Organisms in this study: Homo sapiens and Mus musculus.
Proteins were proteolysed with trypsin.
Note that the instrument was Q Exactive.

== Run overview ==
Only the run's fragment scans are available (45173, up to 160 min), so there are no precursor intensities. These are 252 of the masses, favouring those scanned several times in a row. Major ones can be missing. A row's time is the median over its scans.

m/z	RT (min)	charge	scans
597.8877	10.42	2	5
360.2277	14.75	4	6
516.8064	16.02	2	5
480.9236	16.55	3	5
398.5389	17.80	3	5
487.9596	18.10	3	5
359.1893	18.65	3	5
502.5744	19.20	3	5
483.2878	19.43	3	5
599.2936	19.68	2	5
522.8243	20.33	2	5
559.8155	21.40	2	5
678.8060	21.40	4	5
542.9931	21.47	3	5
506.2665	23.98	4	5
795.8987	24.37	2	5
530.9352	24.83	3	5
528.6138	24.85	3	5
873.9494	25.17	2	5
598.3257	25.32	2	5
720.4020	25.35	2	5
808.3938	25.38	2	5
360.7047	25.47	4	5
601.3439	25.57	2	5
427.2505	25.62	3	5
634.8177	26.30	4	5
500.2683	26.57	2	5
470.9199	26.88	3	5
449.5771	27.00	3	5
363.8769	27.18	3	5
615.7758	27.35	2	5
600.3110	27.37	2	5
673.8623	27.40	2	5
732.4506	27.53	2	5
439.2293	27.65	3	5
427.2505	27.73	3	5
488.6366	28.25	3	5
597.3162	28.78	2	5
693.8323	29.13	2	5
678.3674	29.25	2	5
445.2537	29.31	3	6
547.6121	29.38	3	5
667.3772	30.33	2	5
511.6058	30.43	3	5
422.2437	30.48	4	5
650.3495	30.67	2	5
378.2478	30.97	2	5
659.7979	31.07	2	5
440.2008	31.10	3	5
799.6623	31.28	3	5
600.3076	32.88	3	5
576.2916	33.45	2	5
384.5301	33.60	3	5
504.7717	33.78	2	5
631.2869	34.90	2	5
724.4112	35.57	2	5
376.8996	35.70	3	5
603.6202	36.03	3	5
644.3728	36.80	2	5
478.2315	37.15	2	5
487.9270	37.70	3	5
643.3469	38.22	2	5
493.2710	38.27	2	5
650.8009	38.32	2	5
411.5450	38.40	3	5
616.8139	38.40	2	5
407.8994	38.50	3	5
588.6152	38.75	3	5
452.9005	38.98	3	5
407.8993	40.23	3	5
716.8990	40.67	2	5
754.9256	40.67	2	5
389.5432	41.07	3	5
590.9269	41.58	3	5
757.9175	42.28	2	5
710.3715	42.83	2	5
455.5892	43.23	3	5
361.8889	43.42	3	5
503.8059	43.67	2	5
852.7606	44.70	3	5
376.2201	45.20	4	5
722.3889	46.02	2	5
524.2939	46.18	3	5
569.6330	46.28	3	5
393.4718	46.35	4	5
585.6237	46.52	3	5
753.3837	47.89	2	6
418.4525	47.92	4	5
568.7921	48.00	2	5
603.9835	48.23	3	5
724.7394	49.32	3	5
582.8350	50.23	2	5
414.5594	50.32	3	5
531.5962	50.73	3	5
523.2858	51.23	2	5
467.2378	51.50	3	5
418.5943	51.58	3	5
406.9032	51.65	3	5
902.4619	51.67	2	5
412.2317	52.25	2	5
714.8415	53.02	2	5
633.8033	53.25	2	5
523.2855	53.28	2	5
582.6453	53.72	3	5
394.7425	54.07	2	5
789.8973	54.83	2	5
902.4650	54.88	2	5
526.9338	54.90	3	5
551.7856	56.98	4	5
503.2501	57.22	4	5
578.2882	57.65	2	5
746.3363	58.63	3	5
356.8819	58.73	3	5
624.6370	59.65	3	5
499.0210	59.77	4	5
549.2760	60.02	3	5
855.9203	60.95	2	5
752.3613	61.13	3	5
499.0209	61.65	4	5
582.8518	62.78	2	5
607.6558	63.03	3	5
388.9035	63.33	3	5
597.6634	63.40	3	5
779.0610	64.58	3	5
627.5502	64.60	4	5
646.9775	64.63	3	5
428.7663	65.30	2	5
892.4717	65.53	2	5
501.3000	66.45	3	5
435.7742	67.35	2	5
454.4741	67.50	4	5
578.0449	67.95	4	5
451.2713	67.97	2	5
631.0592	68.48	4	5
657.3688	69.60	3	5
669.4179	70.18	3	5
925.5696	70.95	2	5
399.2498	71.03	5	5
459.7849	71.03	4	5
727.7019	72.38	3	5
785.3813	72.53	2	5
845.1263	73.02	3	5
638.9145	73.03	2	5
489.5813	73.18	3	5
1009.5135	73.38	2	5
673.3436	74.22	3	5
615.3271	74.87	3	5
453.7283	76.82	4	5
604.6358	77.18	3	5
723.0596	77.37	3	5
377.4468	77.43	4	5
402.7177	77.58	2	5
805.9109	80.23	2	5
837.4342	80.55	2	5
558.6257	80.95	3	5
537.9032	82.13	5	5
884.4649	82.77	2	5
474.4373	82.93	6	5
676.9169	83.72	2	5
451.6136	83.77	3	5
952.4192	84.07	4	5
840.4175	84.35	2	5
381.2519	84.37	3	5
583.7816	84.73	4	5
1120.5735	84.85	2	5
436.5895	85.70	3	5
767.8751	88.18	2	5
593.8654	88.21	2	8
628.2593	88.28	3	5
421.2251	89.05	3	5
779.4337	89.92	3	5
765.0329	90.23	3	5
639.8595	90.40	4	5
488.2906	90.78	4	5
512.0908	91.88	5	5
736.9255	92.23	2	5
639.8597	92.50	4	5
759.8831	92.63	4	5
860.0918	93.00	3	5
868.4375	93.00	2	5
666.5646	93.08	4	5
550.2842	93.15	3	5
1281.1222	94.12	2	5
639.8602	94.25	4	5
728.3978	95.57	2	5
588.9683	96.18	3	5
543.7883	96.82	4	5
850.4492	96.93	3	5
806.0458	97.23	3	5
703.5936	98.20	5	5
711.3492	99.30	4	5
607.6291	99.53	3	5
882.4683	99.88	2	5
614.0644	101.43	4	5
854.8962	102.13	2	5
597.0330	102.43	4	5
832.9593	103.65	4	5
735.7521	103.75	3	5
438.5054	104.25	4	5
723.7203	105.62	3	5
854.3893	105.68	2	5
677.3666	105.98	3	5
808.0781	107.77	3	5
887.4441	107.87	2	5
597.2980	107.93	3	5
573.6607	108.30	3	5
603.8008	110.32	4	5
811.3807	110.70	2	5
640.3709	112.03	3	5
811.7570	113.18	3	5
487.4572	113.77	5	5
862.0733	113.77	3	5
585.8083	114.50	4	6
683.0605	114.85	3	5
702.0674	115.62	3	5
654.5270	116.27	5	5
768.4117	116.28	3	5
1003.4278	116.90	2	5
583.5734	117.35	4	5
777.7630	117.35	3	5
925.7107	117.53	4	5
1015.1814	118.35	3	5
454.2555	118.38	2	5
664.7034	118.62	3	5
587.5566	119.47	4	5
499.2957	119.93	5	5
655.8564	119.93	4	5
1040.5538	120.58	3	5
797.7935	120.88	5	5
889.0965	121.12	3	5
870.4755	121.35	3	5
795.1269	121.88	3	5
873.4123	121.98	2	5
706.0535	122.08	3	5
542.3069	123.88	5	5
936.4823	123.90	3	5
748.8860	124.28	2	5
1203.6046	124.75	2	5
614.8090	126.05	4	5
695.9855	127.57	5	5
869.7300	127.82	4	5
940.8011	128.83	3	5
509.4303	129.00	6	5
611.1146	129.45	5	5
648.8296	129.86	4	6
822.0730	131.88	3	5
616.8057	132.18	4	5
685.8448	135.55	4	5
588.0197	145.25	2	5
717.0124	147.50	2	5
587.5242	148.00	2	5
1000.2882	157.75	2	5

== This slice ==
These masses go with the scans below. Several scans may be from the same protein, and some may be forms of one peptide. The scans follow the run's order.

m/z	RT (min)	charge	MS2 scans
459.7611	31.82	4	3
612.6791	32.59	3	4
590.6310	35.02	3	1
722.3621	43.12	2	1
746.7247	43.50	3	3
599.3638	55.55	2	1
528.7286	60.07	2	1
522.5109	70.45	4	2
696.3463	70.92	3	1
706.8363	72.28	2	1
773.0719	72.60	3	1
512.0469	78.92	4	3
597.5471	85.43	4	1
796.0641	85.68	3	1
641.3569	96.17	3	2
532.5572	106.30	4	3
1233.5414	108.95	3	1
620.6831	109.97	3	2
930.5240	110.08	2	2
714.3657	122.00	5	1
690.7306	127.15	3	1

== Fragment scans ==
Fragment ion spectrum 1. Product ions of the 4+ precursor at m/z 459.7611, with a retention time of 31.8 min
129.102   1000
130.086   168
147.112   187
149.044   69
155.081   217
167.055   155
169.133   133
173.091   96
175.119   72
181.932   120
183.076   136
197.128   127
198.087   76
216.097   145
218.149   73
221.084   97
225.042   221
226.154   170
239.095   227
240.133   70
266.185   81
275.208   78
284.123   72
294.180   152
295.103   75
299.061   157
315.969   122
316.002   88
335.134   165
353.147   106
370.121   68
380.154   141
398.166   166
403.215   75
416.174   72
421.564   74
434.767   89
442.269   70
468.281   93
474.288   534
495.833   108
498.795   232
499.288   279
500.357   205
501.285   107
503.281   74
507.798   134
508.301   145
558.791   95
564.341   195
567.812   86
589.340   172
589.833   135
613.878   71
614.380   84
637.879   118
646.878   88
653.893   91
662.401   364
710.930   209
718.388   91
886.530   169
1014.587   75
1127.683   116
Proposed peptide: EATNPPVIQEEKPKKK 0.99
Marked peaks: [(147.112, "y1 +K"), (275.208, "y2 +K"), (500.357, "y4 +PK"), (886.530, "y7 +EEK"), (1014.587, "y8 +Q"), (507.798, "y8++"), (1127.683, "y9 +I"), (564.341, "y9++"), (613.878, "y10++ +V"), (662.401, "y11++ +P"), (710.930, "y12++ +P"), (474.288, "y12+++"), (416.174, "b4"), (129.102, "y1-H2O"), (130.086, "y1-NH3"), (434.767, "y7-H2O++"), (498.795, "y8-H2O++"), (499.288, "y8-NH3++"), (653.893, "y11-NH3++"), (183.076, "b2-H2O"), (284.123, "b3-H2O"), (398.166, "b4-H2O"), (173.091, "a2"), (294.180, "int. PPV"), (508.301, "y8++ M+1"), (614.380, "y10++ M+1")]

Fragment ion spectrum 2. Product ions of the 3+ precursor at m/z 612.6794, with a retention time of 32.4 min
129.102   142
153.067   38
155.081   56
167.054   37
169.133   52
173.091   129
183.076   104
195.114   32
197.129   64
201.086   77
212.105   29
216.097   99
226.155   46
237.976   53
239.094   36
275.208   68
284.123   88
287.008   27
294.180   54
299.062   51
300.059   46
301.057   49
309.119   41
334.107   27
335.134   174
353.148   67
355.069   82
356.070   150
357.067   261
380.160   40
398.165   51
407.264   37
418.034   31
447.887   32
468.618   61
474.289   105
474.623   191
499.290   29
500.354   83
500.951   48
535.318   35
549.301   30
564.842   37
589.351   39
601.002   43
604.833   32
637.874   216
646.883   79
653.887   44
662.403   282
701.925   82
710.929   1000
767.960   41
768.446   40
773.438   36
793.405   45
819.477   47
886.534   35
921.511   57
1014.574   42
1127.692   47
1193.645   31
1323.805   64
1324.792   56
Same neutral mass as scan 1, at another charge. Shared peaks include that scan's y2, y4, y7, y9, y11++ and y12++.
Proposed peptide: EATNPPVIQEEKPKKK 0.99
Marked peaks: [(275.208, "y2 +KK"), (500.354, "y4 +PK"), (886.534, "y7 +EEK"), (1127.692, "y9 +IQ"), (1323.805, "y11 +PV"), (662.403, "y11++"), (710.929, "y12++ +P"), (767.960, "y13++ +N"), (201.086, "b2 +EA"), (129.102, "y1-H2O"), (499.290, "y8-NH3++"), (653.887, "y11-NH3++"), (701.925, "y12-H2O++"), (183.076, "b2-H2O"), (284.123, "b3-H2O"), (398.165, "b4-H2O"), (173.091, "a2"), (169.133, "int. PV-CO"), (195.114, "int. PP"), (197.129, "int. PV"), (216.097, "int. TN"), (226.155, "int. KP"), (294.180, "int. PPV"), (407.264, "int. PPVI")]

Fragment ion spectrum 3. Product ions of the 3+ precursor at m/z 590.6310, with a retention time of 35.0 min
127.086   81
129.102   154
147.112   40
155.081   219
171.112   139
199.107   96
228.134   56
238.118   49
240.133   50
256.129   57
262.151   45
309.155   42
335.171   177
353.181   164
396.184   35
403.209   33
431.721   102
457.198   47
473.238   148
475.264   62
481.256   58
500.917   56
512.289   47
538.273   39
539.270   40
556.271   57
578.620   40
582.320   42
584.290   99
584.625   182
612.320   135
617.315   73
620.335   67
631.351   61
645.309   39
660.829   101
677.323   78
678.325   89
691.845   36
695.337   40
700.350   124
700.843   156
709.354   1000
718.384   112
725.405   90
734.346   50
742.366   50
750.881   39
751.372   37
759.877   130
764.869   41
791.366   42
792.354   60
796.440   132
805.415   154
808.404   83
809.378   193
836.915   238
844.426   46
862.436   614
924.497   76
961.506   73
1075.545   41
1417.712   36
Proposed peptide: PGPTPSGTNVGSSGRSPSK 0.99
Marked peaks: [(147.112, "y1 +K"), (631.351, "y6"), (718.384, "y7 +S"), (805.415, "y8 +S"), (403.209, "y8++"), (862.436, "y9 +G"), (431.721, "y9++"), (961.506, "y10 +V"), (481.256, "y10++"), (1075.545, "y11 +N"), (538.273, "y11++"), (617.315, "y13++ +GT"), (660.829, "y14++ +S"), (1417.712, "y15 +P"), (709.354, "y15++"), (759.877, "y16++ +T"), (808.404, "y17++ +P"), (539.270, "y17+++"), (836.915, "y18++ +G"), (155.081, "b2 +PG"), (353.181, "b4 +PT"), (695.337, "b8"), (809.378, "b9 +N"), (129.102, "y1-H2O"), (844.426, "y9-H2O"), (700.350, "y15-H2O++"), (700.843, "y15-NH3++"), (335.171, "b4-H2O"), (677.323, "b8-H2O"), (791.366, "b9-H2O"), (792.354, "b9-NH3"), (127.086, "a2"), (584.625, "precursor-H2O+++"), (171.112, "int. PT-CO"), (199.107, "int. PT"), (238.118, "int. GPT-H2O"), (256.129, "int. GPT"), (556.271, "int. PSGTNV")]

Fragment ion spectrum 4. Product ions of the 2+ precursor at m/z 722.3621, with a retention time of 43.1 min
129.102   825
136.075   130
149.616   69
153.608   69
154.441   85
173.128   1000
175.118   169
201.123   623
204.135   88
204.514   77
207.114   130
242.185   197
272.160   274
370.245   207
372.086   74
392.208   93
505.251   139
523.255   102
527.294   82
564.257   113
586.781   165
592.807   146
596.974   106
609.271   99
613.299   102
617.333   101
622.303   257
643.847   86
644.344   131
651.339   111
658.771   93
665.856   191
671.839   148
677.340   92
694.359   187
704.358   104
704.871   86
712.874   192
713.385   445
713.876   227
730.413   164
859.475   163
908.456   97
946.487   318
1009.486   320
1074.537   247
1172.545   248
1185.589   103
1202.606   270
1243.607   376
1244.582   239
Proposed peptide: TVAYTEQKMTSGK 0.99
Marked peaks: [(204.135, "y2 +GK"), (392.208, "y4 +TS"), (523.255, "y5 +M"), (651.339, "y6 +K"), (908.456, "y8 +EQ"), (1009.486, "y9 +T"), (505.251, "y9++"), (1172.545, "y10 +Y"), (586.781, "y10++"), (1243.607, "y11 +A"), (622.303, "y11++"), (671.839, "y12++ +V"), (201.123, "b2 +TV"), (272.160, "b3 +A"), (129.102, "y1-H2O"), (613.299, "y11-H2O++"), (173.128, "a2"), (136.075, "Imm-Y")]

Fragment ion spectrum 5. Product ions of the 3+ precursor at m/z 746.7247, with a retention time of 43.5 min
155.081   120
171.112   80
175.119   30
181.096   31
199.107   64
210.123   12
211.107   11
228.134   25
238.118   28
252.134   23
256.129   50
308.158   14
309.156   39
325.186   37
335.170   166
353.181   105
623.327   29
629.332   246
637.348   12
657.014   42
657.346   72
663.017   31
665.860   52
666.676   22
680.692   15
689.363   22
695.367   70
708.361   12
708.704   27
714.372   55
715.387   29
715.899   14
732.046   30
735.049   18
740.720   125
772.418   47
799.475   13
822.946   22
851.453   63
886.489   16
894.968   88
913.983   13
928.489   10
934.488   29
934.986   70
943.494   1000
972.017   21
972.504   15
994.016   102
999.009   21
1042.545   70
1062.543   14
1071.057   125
Compared with scan 3, the neutral mass is about 468.28 Da heavier. The peaks in common include scan 3's b2 and b4. Shifted by that mass, divided by the ion's charge: that scan's y8++ to 637.348 (y13++ here), y9++ to 665.860 (y14++ here), y11++ to 772.418 (y16++ here), y13++ to 851.453 (y18++ here), y14++ to 894.968 (y19++ here).
Proposed peptide: PGPTPSGTNVGSSGRSPSKAVAAR 0.99
Marked peaks: [(175.119, "y1 +R"), (799.475, "y8"), (637.348, "y13++"), (665.860, "y14++ +G"), (772.418, "y16++ +NV"), (822.946, "y17++ +T"), (851.453, "y18++ +G"), (894.968, "y19++ +S"), (943.494, "y20++ +P"), (994.016, "y21++ +T"), (663.017, "y21+++"), (1042.545, "y22++ +P"), (695.367, "y22+++"), (1071.057, "y23++ +G"), (714.372, "y23+++"), (155.081, "b2 +PG"), (252.134, "b3 +P"), (353.181, "b4 +T"), (657.346, "y14-NH3++"), (934.488, "y20-H2O++"), (934.986, "y20-NH3++"), (1062.543, "y23-NH3++"), (335.170, "b4-H2O"), (325.186, "a4"), (740.720, "precursor-H2O+++"), (171.112, "int. AV"), (181.096, "int. PT-H2O"), (199.107, "int. PT"), (238.118, "int. GPT-H2O"), (256.129, "int. GPT")]

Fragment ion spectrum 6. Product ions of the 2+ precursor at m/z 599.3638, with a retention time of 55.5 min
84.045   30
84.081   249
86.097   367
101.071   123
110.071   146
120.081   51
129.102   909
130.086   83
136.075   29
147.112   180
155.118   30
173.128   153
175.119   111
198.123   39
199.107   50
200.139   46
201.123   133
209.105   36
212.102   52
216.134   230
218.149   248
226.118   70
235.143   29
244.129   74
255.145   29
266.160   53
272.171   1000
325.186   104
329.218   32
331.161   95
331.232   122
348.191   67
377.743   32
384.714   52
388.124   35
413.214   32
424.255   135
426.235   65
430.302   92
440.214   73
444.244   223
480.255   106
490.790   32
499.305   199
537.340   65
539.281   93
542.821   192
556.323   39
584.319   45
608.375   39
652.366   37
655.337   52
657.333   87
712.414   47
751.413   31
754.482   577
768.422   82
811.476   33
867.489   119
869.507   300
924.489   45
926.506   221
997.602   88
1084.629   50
Proposed peptide: LSKDPNIVIAK 0.99
Marked peaks: [(147.112, "y1 +K"), (218.149, "y2 +A"), (331.232, "y3 +I"), (430.302, "y4 +V"), (754.482, "y7 +PNI"), (377.743, "y7++"), (869.507, "y8 +D"), (997.602, "y9 +K"), (499.305, "y9++"), (1084.629, "y10 +S"), (542.821, "y10++"), (201.123, "b2 +LS"), (329.218, "b3 +K"), (444.244, "b4 +D"), (655.337, "b6 +PN"), (768.422, "b7 +I"), (384.714, "b7++"), (867.489, "b8 +V"), (490.790, "b9++ +I"), (129.102, "y1-H2O"), (130.086, "y1-NH3"), (200.139, "y2-H2O"), (426.235, "b4-H2O"), (173.128, "a2"), (198.123, "int. SK-H2O"), (212.102, "int. PN"), (216.134, "int. SK"), (244.129, "int. KD"), (325.186, "int. PNI"), (331.161, "int. SKD"), (424.255, "int. PNIV"), (440.214, "int. DPNI"), (537.340, "int. PNIVI"), (608.375, "int. PNIVIA"), (84.081, "Imm-K-NH3"), (86.097, "Imm-L/I")]
Looks chimeric with: SLFVHKVDPR [z=2] - y1 175.119, y2 272.171, b3 348.191, b5 584.319, b6 712.414, b7 811.476, b8 926.506

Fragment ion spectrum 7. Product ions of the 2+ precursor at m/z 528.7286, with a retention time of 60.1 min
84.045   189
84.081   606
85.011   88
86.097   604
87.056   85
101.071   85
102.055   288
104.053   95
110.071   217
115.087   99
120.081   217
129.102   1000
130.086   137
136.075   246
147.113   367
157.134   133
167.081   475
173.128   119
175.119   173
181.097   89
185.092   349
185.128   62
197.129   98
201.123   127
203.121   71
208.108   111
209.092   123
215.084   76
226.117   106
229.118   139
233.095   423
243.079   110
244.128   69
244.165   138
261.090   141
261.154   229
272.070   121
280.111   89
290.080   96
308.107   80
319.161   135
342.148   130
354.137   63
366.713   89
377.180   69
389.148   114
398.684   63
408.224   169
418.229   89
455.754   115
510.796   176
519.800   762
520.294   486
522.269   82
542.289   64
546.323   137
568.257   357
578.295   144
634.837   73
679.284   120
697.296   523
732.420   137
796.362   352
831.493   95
Proposed peptide: EMVEC[Carbamidomethyl]FNK 0.99
Marked peaks: [(147.113, "y1 +K"), (261.154, "y2 +N"), (408.224, "y3 +F"), (568.257, "y4 +C[Carbamidomethyl]"), (697.296, "y5 +E"), (796.362, "y6 +V"), (398.684, "y6++"), (261.090, "b2 +EM"), (129.102, "y1-H2O"), (130.086, "y1-NH3"), (244.128, "y2-NH3"), (679.284, "y5-H2O"), (243.079, "b2-H2O"), (342.148, "b3-H2O"), (102.055, "a1"), (233.095, "a2"), (389.148, "int. VEC[Carbamidomethyl]"), (84.045, "Imm-E-H2O"), (84.081, "Imm-K-NH3"), (87.056, "Imm-N"), (104.053, "Imm-M"), (120.081, "Imm-F")]

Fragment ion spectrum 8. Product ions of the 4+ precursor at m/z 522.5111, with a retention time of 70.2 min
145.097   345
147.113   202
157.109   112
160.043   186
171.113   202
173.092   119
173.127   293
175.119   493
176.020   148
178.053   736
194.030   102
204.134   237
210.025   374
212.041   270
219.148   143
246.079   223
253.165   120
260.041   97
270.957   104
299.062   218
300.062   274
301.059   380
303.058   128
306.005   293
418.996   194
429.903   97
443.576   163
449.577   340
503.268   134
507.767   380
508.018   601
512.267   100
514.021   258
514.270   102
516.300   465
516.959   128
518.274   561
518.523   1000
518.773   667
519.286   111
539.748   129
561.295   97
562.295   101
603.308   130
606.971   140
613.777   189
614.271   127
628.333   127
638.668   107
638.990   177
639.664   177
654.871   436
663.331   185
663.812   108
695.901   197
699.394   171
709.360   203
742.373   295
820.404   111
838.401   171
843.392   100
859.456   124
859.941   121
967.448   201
Proposed peptide: TAKGEKFVMQEEFSRDGK 0.90
Marked peaks: [(147.113, "y1 +K"), (204.134, "y2 +G"), (562.295, "y5 +SRD"), (709.360, "y6 +F"), (838.401, "y7 +E"), (967.448, "y8 +E"), (613.777, "y10++ +MQ"), (638.990, "y16+++"), (173.092, "b2 +TA"), (539.748, "y9-NH3++"), (145.097, "a2")]

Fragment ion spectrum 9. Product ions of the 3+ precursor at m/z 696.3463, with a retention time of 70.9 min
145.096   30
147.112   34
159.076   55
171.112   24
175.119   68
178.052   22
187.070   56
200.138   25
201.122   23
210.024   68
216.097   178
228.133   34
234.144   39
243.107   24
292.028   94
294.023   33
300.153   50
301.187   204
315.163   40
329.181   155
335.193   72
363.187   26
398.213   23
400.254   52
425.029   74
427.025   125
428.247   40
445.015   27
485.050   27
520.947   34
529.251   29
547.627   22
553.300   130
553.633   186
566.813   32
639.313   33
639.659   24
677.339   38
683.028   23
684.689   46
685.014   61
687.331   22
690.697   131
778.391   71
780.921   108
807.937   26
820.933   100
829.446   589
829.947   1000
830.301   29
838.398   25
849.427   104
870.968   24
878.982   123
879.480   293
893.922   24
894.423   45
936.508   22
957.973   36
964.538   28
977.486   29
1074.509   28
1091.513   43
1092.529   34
Proposed peptide: TAKGEKFVMQEEFSRDGK 0.60
Marked peaks: [(147.112, "y1 +K"), (838.398, "y7"), (893.922, "y15++"), (957.973, "y16++ +K"), (301.187, "b3 +TAK"), (145.096, "a2"), (894.423, "y15++ M+1")]

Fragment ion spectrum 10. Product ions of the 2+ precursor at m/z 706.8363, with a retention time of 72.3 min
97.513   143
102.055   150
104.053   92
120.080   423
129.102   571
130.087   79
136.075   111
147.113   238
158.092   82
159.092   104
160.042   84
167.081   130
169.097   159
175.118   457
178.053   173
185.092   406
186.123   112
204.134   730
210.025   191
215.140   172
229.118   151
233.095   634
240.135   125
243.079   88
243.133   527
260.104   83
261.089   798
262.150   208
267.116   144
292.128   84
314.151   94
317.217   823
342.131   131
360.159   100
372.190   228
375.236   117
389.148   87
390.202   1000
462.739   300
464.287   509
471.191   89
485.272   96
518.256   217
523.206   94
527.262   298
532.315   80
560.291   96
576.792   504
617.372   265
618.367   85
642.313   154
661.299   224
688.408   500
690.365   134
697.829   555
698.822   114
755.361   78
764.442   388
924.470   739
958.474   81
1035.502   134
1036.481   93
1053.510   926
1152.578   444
Relative to scan 7, this peptide measures about 356.22 Da heavier. Shared peaks include scan 7's b2. Moved by the same mass: scan 7's y2 to 617.372 (y5 here), y3 to 764.442 (y6 here), y4 to 924.470 (y7 here), y5 to 1053.510 (y8 here), y6 to 1152.578 (y9 here).
Proposed peptide: EMVEC[Carbamidomethyl]FNKISR 0.99
Marked peaks: [(175.118, "y1 +R"), (262.150, "y2 +S"), (375.236, "y3 +I"), (617.372, "y5 +NK"), (764.442, "y6 +F"), (924.470, "y7 +C[Carbamidomethyl]"), (462.739, "y7++"), (1053.510, "y8 +E"), (527.262, "y8++"), (1152.578, "y9 +V"), (576.792, "y9++"), (642.313, "y10++ +M"), (261.089, "b2 +EM"), (360.159, "b3 +V"), (158.092, "y1-NH3"), (1035.502, "y8-H2O"), (1036.481, "y8-NH3"), (518.256, "y8-H2O++"), (243.079, "b2-H2O"), (471.191, "b4-H2O"), (102.055, "a1"), (233.095, "a2"), (697.829, "precursor-H2O++"), (229.118, "int. VE"), (389.148, "int. VEC[Carbamidomethyl]"), (104.053, "Imm-M"), (120.080, "Imm-F")]

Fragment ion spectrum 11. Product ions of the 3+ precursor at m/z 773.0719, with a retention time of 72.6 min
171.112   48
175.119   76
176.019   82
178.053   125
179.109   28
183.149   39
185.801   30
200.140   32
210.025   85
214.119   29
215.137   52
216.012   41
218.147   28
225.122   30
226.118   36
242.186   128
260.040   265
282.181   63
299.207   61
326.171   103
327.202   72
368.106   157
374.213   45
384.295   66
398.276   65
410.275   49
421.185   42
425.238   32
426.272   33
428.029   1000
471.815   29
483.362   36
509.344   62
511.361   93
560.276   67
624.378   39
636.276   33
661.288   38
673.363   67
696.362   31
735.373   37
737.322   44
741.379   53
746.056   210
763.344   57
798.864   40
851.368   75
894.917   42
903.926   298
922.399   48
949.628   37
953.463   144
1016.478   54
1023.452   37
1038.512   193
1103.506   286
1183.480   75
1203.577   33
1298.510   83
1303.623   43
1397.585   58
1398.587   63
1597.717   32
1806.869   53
Proposed peptide: LKGIVPLAKVDC[Carbamidomethyl]TANTNTC[Carbamidomethyl]NK 0.99
Marked peaks: [(421.185, "y3 +C[Carbamidomethyl]NK"), (636.276, "y5 +NT"), (737.322, "y6 +T"), (851.368, "y7 +N"), (922.399, "y8 +A"), (1023.452, "y9 +T"), (1183.480, "y10 +C[Carbamidomethyl]"), (1298.510, "y11 +D"), (1397.585, "y12 +V"), (763.344, "y13++ +K"), (798.864, "y14++ +A"), (903.926, "y16++ +PL"), (953.463, "y17++ +V"), (1038.512, "y19++ +GI"), (735.373, "y20+++ +K"), (242.186, "b2 +LK"), (299.207, "b3 +G"), (511.361, "b5 +IV"), (894.917, "y16-H2O++"), (282.181, "b3-NH3"), (483.362, "a5"), (398.276, "int. KGIV"), (410.275, "int. PLAK"), (509.344, "int. PLAKV"), (1398.587, "y12 M+1")]

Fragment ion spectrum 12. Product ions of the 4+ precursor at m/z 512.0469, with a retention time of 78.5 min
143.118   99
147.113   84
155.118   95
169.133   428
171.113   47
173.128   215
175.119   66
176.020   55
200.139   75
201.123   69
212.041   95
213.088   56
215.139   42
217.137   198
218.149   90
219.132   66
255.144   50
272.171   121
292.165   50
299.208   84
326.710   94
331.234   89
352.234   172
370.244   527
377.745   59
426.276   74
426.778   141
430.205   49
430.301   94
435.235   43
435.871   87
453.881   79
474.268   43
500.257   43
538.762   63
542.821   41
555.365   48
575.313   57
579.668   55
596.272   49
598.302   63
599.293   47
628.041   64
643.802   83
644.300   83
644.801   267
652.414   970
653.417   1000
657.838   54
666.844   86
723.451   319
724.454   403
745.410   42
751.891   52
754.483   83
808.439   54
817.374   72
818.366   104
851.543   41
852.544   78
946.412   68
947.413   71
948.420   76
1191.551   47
Compared with scan 6, this peptide measures about 847.45 Da heavier. The peaks in common include that scan's y1, y2, y3, y4, y7, y7++ and y10++. Shifted by that mass, divided by the ion's charge: that scan's b7++ to 808.439 (b14++ here).
Proposed peptide: YKELGEKLSKDPNIVIAK 0.90
Marked peaks: [(147.113, "y1 +K"), (218.149, "y2 +A"), (331.234, "y3 +I"), (430.301, "y4 +V"), (754.483, "y7 +PNI"), (377.745, "y7++"), (542.821, "y10++ +SKD"), (628.041, "y17+++"), (292.165, "b2 +YK"), (751.891, "b13++"), (808.439, "b14++ +I"), (200.139, "y2-H2O"), (201.123, "y2-NH3")]

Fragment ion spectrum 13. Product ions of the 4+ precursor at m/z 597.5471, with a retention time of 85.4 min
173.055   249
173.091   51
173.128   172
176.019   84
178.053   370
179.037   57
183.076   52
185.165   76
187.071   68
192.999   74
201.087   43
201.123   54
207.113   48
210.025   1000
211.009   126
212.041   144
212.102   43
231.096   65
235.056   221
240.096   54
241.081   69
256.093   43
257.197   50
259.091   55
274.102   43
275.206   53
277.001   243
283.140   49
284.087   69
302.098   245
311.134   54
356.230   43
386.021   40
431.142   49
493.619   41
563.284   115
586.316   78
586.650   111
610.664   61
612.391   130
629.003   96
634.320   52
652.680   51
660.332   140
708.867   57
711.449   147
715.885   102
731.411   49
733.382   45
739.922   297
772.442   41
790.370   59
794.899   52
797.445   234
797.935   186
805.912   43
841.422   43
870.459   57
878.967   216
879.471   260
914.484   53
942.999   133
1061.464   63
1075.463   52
Proposed peptide: DGEEAGAYDGPRTADGIVSHLKK selected as M+1 0.99
Marked peaks: [(275.206, "y2 +KK"), (612.391, "y5 +SHL"), (711.449, "y6 +V"), (356.230, "y6++"), (739.922, "y14++"), (493.619, "y14+++"), (797.445, "y15++ +D"), (878.967, "y16++ +Y"), (586.316, "y16+++"), (914.484, "y17++ +A"), (942.999, "y18++ +G"), (629.003, "y18+++"), (652.680, "y19+++ +A"), (173.055, "b2 +DG"), (302.098, "b3 +E"), (431.142, "b4 +E"), (257.197, "y2-H2O"), (731.411, "y14-NH3++"), (870.459, "y16-NH3++"), (284.087, "b3-H2O"), (274.102, "a3"), (586.650, "y16+++ M+1"), (879.471, "y16++ M+1")]

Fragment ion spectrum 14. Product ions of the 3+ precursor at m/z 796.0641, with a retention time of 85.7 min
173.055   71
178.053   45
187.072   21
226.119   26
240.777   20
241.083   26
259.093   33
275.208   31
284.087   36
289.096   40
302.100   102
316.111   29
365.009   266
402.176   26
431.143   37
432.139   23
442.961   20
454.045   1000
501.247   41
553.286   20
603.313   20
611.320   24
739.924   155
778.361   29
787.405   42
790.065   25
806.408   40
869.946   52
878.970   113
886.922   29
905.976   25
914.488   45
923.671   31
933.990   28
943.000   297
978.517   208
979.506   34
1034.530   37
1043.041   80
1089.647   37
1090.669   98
Proposed peptide: DGEEAGAYDGPRTADGIVSHLKK 0.90
Marked peaks: [(275.208, "y2 +KK"), (739.924, "y14++"), (878.970, "y16++ +YD"), (914.488, "y17++ +A"), (943.000, "y18++ +G"), (978.517, "y19++ +A"), (1043.041, "y20++ +E"), (173.055, "b2 +DG"), (302.100, "b3 +E"), (431.143, "b4 +E"), (905.976, "y17-NH3++"), (933.990, "y18-H2O++"), (1034.530, "y20-NH3++"), (284.087, "b3-H2O"), (316.111, "int. GEE")]

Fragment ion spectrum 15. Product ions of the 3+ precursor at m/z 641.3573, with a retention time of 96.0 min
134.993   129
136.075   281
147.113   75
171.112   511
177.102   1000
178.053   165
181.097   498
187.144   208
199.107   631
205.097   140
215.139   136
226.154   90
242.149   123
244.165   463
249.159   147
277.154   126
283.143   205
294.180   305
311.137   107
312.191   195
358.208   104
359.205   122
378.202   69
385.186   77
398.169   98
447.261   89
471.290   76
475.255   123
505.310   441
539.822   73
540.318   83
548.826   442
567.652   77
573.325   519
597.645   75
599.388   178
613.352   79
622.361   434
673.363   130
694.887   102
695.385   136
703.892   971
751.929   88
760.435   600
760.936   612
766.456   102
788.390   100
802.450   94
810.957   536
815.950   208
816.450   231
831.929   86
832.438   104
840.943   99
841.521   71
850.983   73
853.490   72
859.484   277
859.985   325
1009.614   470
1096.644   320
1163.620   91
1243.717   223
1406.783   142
Proposed peptide: GFPTIYFSPANKKLNPK 0.99
Marked peaks: [(147.113, "y1 +K"), (244.165, "y2 +P"), (358.208, "y3 +N"), (471.290, "y4 +L"), (599.388, "y5 +K"), (841.521, "y7 +NK"), (1009.614, "y9 +PA"), (505.310, "y9++"), (1096.644, "y10 +S"), (548.826, "y10++"), (1243.717, "y11 +F"), (622.361, "y11++"), (1406.783, "y12 +Y"), (703.892, "y12++"), (760.435, "y13++ +I"), (810.957, "y14++ +T"), (859.484, "y15++ +P"), (573.325, "y15+++"), (205.097, "b2 +GF"), (226.154, "y2-H2O"), (539.822, "y10-H2O++"), (540.318, "y10-NH3++"), (613.352, "y11-H2O++"), (694.887, "y12-H2O++"), (695.385, "y12-NH3++"), (802.450, "y14-NH3++"), (385.186, "b4-H2O"), (177.102, "a2"), (171.112, "int. PT-CO"), (181.097, "int. PT-H2O"), (187.144, "int. TI-CO"), (199.107, "int. PT"), (215.139, "int. TI"), (249.159, "int. IY-CO"), (277.154, "int. IY"), (283.143, "int. YF-CO"), (294.180, "int. PTI-H2O"), (311.137, "int. YF"), (312.191, "int. PTI"), (378.202, "int. TIY"), (398.169, "int. YFS"), (475.255, "int. PTIY"), (136.075, "Imm-Y"), (760.936, "y13++ M+1"), (859.985, "y15++ M+1")]

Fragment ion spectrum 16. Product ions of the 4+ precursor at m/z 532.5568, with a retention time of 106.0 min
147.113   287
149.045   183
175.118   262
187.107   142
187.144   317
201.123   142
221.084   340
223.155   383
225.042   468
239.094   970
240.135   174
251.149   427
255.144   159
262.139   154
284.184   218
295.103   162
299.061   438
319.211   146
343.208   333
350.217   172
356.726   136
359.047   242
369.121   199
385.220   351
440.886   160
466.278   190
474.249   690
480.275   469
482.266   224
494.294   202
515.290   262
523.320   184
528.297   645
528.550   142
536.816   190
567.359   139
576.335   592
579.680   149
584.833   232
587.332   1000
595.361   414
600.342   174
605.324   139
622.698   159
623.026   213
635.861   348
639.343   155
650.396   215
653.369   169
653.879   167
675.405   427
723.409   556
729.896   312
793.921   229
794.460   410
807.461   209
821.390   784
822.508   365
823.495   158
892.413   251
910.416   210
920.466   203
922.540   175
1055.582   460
Proposed peptide: LRDPLQVHLPLRQIGEKD 0.99
Marked peaks: [(262.139, "y2 +KD"), (1055.582, "y9"), (528.297, "y9++"), (584.833, "y10++ +L"), (653.369, "y11++ +H"), (385.220, "b3 +LRD"), (482.266, "b4 +P"), (595.361, "b5 +L"), (723.409, "b6 +Q"), (480.275, "b8++ +VH"), (536.816, "b9++ +L"), (579.680, "b15+++"), (622.698, "b16+++ +E"), (576.335, "b10-H2O++"), (567.359, "a5"), (350.217, "int. VHL"), (623.026, "b16+++ M+1")]

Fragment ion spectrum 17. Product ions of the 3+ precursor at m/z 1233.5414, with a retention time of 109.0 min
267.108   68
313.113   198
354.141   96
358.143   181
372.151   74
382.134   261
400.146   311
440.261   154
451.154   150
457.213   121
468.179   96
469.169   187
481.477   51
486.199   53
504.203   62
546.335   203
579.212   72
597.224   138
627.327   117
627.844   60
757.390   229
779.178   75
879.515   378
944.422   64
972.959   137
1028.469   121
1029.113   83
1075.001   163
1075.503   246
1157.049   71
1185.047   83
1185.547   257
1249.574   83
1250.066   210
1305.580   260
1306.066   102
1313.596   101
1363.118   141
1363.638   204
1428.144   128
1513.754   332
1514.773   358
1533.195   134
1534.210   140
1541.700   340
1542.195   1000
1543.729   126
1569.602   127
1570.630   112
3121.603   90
Proposed peptide: none found

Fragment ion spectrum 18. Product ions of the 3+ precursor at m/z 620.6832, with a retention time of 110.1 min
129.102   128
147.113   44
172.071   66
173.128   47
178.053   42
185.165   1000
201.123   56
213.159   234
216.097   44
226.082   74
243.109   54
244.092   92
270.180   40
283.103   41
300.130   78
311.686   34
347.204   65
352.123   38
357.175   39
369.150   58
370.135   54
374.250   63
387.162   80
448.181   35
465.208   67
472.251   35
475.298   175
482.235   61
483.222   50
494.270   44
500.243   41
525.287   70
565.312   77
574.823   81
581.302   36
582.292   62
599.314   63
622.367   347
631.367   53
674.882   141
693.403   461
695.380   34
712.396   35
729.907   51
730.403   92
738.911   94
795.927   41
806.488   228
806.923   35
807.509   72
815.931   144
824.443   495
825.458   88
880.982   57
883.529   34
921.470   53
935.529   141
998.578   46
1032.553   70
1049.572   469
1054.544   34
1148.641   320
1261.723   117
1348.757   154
Proposed peptide: VIGNQSLVNELAFTARK 0.99
Marked peaks: [(147.113, "y1 +K"), (374.250, "y3 +AR"), (475.298, "y4 +T"), (622.367, "y5 +F"), (311.686, "y5++"), (693.403, "y6 +A"), (347.204, "y6++"), (806.488, "y7 +L"), (935.529, "y8 +E"), (1049.572, "y9 +N"), (525.287, "y9++"), (1148.641, "y10 +V"), (574.823, "y10++"), (1261.723, "y11 +L"), (631.367, "y11++"), (1348.757, "y12 +S"), (674.882, "y12++"), (738.911, "y13++ +Q"), (795.927, "y14++ +N"), (824.443, "y15++ +G"), (880.982, "y16++ +I"), (213.159, "b2 +VI"), (270.180, "b3 +G"), (599.314, "b6 +NQS"), (712.396, "b7 +L"), (1054.544, "b10 +VNE"), (129.102, "y1-H2O"), (1032.553, "y9-NH3"), (729.907, "y13-H2O++"), (730.403, "y13-NH3++"), (815.931, "y15-NH3++"), (494.270, "b5-H2O"), (581.302, "b6-H2O"), (582.292, "b6-NH3"), (185.165, "a2"), (172.071, "int. GN"), (173.128, "int. SL-CO"), (201.123, "int. SL"), (216.097, "int. QS"), (226.082, "int. NE-H2O"), (243.109, "int. NQ"), (244.092, "int. NE"), (300.130, "int. GNQ"), (357.175, "int. NEL"), (387.162, "int. GNQS")]

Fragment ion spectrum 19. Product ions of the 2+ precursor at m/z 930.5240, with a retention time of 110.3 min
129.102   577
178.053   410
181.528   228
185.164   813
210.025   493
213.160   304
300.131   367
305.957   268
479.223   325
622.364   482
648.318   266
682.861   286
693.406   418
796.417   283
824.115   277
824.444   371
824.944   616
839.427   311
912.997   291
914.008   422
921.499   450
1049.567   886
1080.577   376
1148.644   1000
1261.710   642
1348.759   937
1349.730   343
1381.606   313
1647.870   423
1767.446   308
The same neutral mass as scan 18, at another charge and at about the same time. Recurring here: scan 18's b2, y5, y6, y9, y10, y11, y12 and y15++.
Proposed peptide: VIGNQSLVNELAFTARK 0.90
Marked peaks: [(622.364, "y5"), (693.406, "y6 +A"), (1049.567, "y9 +NEL"), (1148.644, "y10 +V"), (1261.710, "y11 +L"), (1348.759, "y12 +S"), (1647.870, "y15 +GNQ"), (824.444, "y15++"), (213.160, "b2 +VI"), (129.102, "y1-H2O"), (185.164, "a2"), (921.499, "precursor-H2O++"), (300.131, "int. GNQ"), (824.944, "y15++ M+1")]

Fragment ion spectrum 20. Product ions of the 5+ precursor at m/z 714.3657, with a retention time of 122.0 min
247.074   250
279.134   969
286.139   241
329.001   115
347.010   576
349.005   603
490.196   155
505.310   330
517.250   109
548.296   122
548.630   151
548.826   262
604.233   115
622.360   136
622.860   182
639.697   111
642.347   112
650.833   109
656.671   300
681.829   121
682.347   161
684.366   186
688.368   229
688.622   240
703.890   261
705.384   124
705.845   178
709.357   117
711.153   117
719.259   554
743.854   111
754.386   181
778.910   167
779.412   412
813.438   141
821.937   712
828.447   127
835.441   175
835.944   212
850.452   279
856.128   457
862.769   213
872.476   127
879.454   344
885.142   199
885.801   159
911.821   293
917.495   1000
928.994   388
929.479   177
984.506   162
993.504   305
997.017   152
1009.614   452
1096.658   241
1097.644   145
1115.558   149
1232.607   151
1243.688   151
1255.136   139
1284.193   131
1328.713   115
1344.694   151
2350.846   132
Relative to scan 15, the neutral mass is about 1645.74 Da heavier. Recurring here: that scan's y9, y9++, y10, y10++, y11++ and y12++.
Proposed peptide: MDATANDVPSPYEVRGFPTIYFSPANKKLNPK 0.90
Marked peaks: [(1009.614, "y9"), (505.310, "y9++"), (1096.658, "y10 +S"), (548.826, "y10++"), (622.360, "y11++ +F"), (703.890, "y12++ +Y"), (856.128, "y22+++"), (885.142, "y23+++ +S"), (917.495, "y24+++ +P"), (247.074, "b2 +MD"), (490.196, "b5 +ATA"), (604.233, "b6 +N"), (719.259, "b7 +D"), (709.357, "int. PTIYFS"), (622.860, "y11++ M+1")]

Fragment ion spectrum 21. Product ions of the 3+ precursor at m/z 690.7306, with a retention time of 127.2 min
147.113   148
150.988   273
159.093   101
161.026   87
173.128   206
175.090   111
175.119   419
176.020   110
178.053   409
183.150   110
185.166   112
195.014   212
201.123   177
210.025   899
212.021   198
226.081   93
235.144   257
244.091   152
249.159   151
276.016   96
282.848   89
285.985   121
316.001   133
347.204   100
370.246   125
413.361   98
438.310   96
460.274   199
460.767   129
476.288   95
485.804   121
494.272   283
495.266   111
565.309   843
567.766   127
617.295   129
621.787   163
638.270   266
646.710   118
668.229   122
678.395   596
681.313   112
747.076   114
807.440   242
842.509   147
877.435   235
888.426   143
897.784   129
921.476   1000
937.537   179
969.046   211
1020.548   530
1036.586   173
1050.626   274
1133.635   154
Proposed peptide: LPKVIGNQSLVNELAFTAR 0.99
Marked peaks: [(175.119, "y1 +R"), (347.204, "y3 +TA"), (494.272, "y4 +F"), (565.309, "y5 +A"), (678.395, "y6 +L"), (807.440, "y7 +E"), (921.476, "y8 +N"), (1020.548, "y9 +V"), (1133.635, "y10 +L"), (438.310, "b4"), (937.537, "b9"), (1050.626, "b10 +L"), (460.274, "b9-H2O++"), (460.767, "b9-NH3++"), (183.150, "a2"), (173.128, "int. SL-CO"), (201.123, "int. SL"), (226.081, "int. NE-H2O"), (244.091, "int. NE")]

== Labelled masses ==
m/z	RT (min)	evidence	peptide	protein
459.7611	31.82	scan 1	EATNPPVIQEEKPKKK	PDIA3
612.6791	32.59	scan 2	EATNPPVIQEEKPKKK	PDIA3
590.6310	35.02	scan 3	PGPTPSGTNVGSSGRSPSK	SEC61B
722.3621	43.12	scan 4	TVAYTEQKMTSGK	PDIA3
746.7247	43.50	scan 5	PGPTPSGTNVGSSGRSPSKAVAAR	SEC61B
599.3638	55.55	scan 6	LSKDPNIVIAK	PDIA3
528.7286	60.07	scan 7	EMVEC[Carbamidomethyl]FNK	ECH1
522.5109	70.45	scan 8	TAKGEKFVMQEEFSRDGK	PDIA3
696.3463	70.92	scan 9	TAKGEKFVMQEEFSRDGK (uncertain)	PDIA3, if the peptide is right
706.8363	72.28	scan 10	EMVEC[Carbamidomethyl]FNKISR	ECH1
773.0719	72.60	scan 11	LKGIVPLAKVDC[Carbamidomethyl]TANTNTC[Carbamidomethyl]NK	PDIA3
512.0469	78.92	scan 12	YKELGEKLSKDPNIVIAK	PDIA3
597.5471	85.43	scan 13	DGEEAGAYDGPRTADGIVSHLKK selected as M+1	PDIA3
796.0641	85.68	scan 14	DGEEAGAYDGPRTADGIVSHLKK	PDIA3
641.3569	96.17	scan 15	GFPTIYFSPANKKLNPK	PDIA3
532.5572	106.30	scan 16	LRDPLQVHLPLRQIGEKD	MCU
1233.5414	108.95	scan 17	unlabelled	-
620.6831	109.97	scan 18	VIGNQSLVNELAFTARK	ECH1
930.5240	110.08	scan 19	VIGNQSLVNELAFTARK	ECH1
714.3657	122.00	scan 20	MDATANDVPSPYEVRGFPTIYFSPANKKLNPK	PDIA3
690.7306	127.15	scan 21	LPKVIGNQSLVNELAFTAR	ECH1

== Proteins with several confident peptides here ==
- Scans 1, 2, 4, 6, 8, 11, 12, 13, 14, 15 and 20: 9 peptides of Protein disulfide-isomerase A3 (PDIA3, P30101). These scans cover residues 74-94, 108-130, 219-231, 330-347, 416-465 and 483-498 of its 505 residues. Scan 9 may belong here too.
- Scans 3 and 5: 2 peptides of Protein transport protein Sec61 subunit beta (SEC61B, P60468). These scans cover residues 2-25 of its 96 residues.
- Scans 7, 10, 18, 19 and 21: 4 peptides of Delta(3,5)-Delta(2,4)-dienoyl-CoA isomerase, mitochondrial (ECH1, Q13011). These scans cover residues 88-98 and 212-231 of its 328 residues.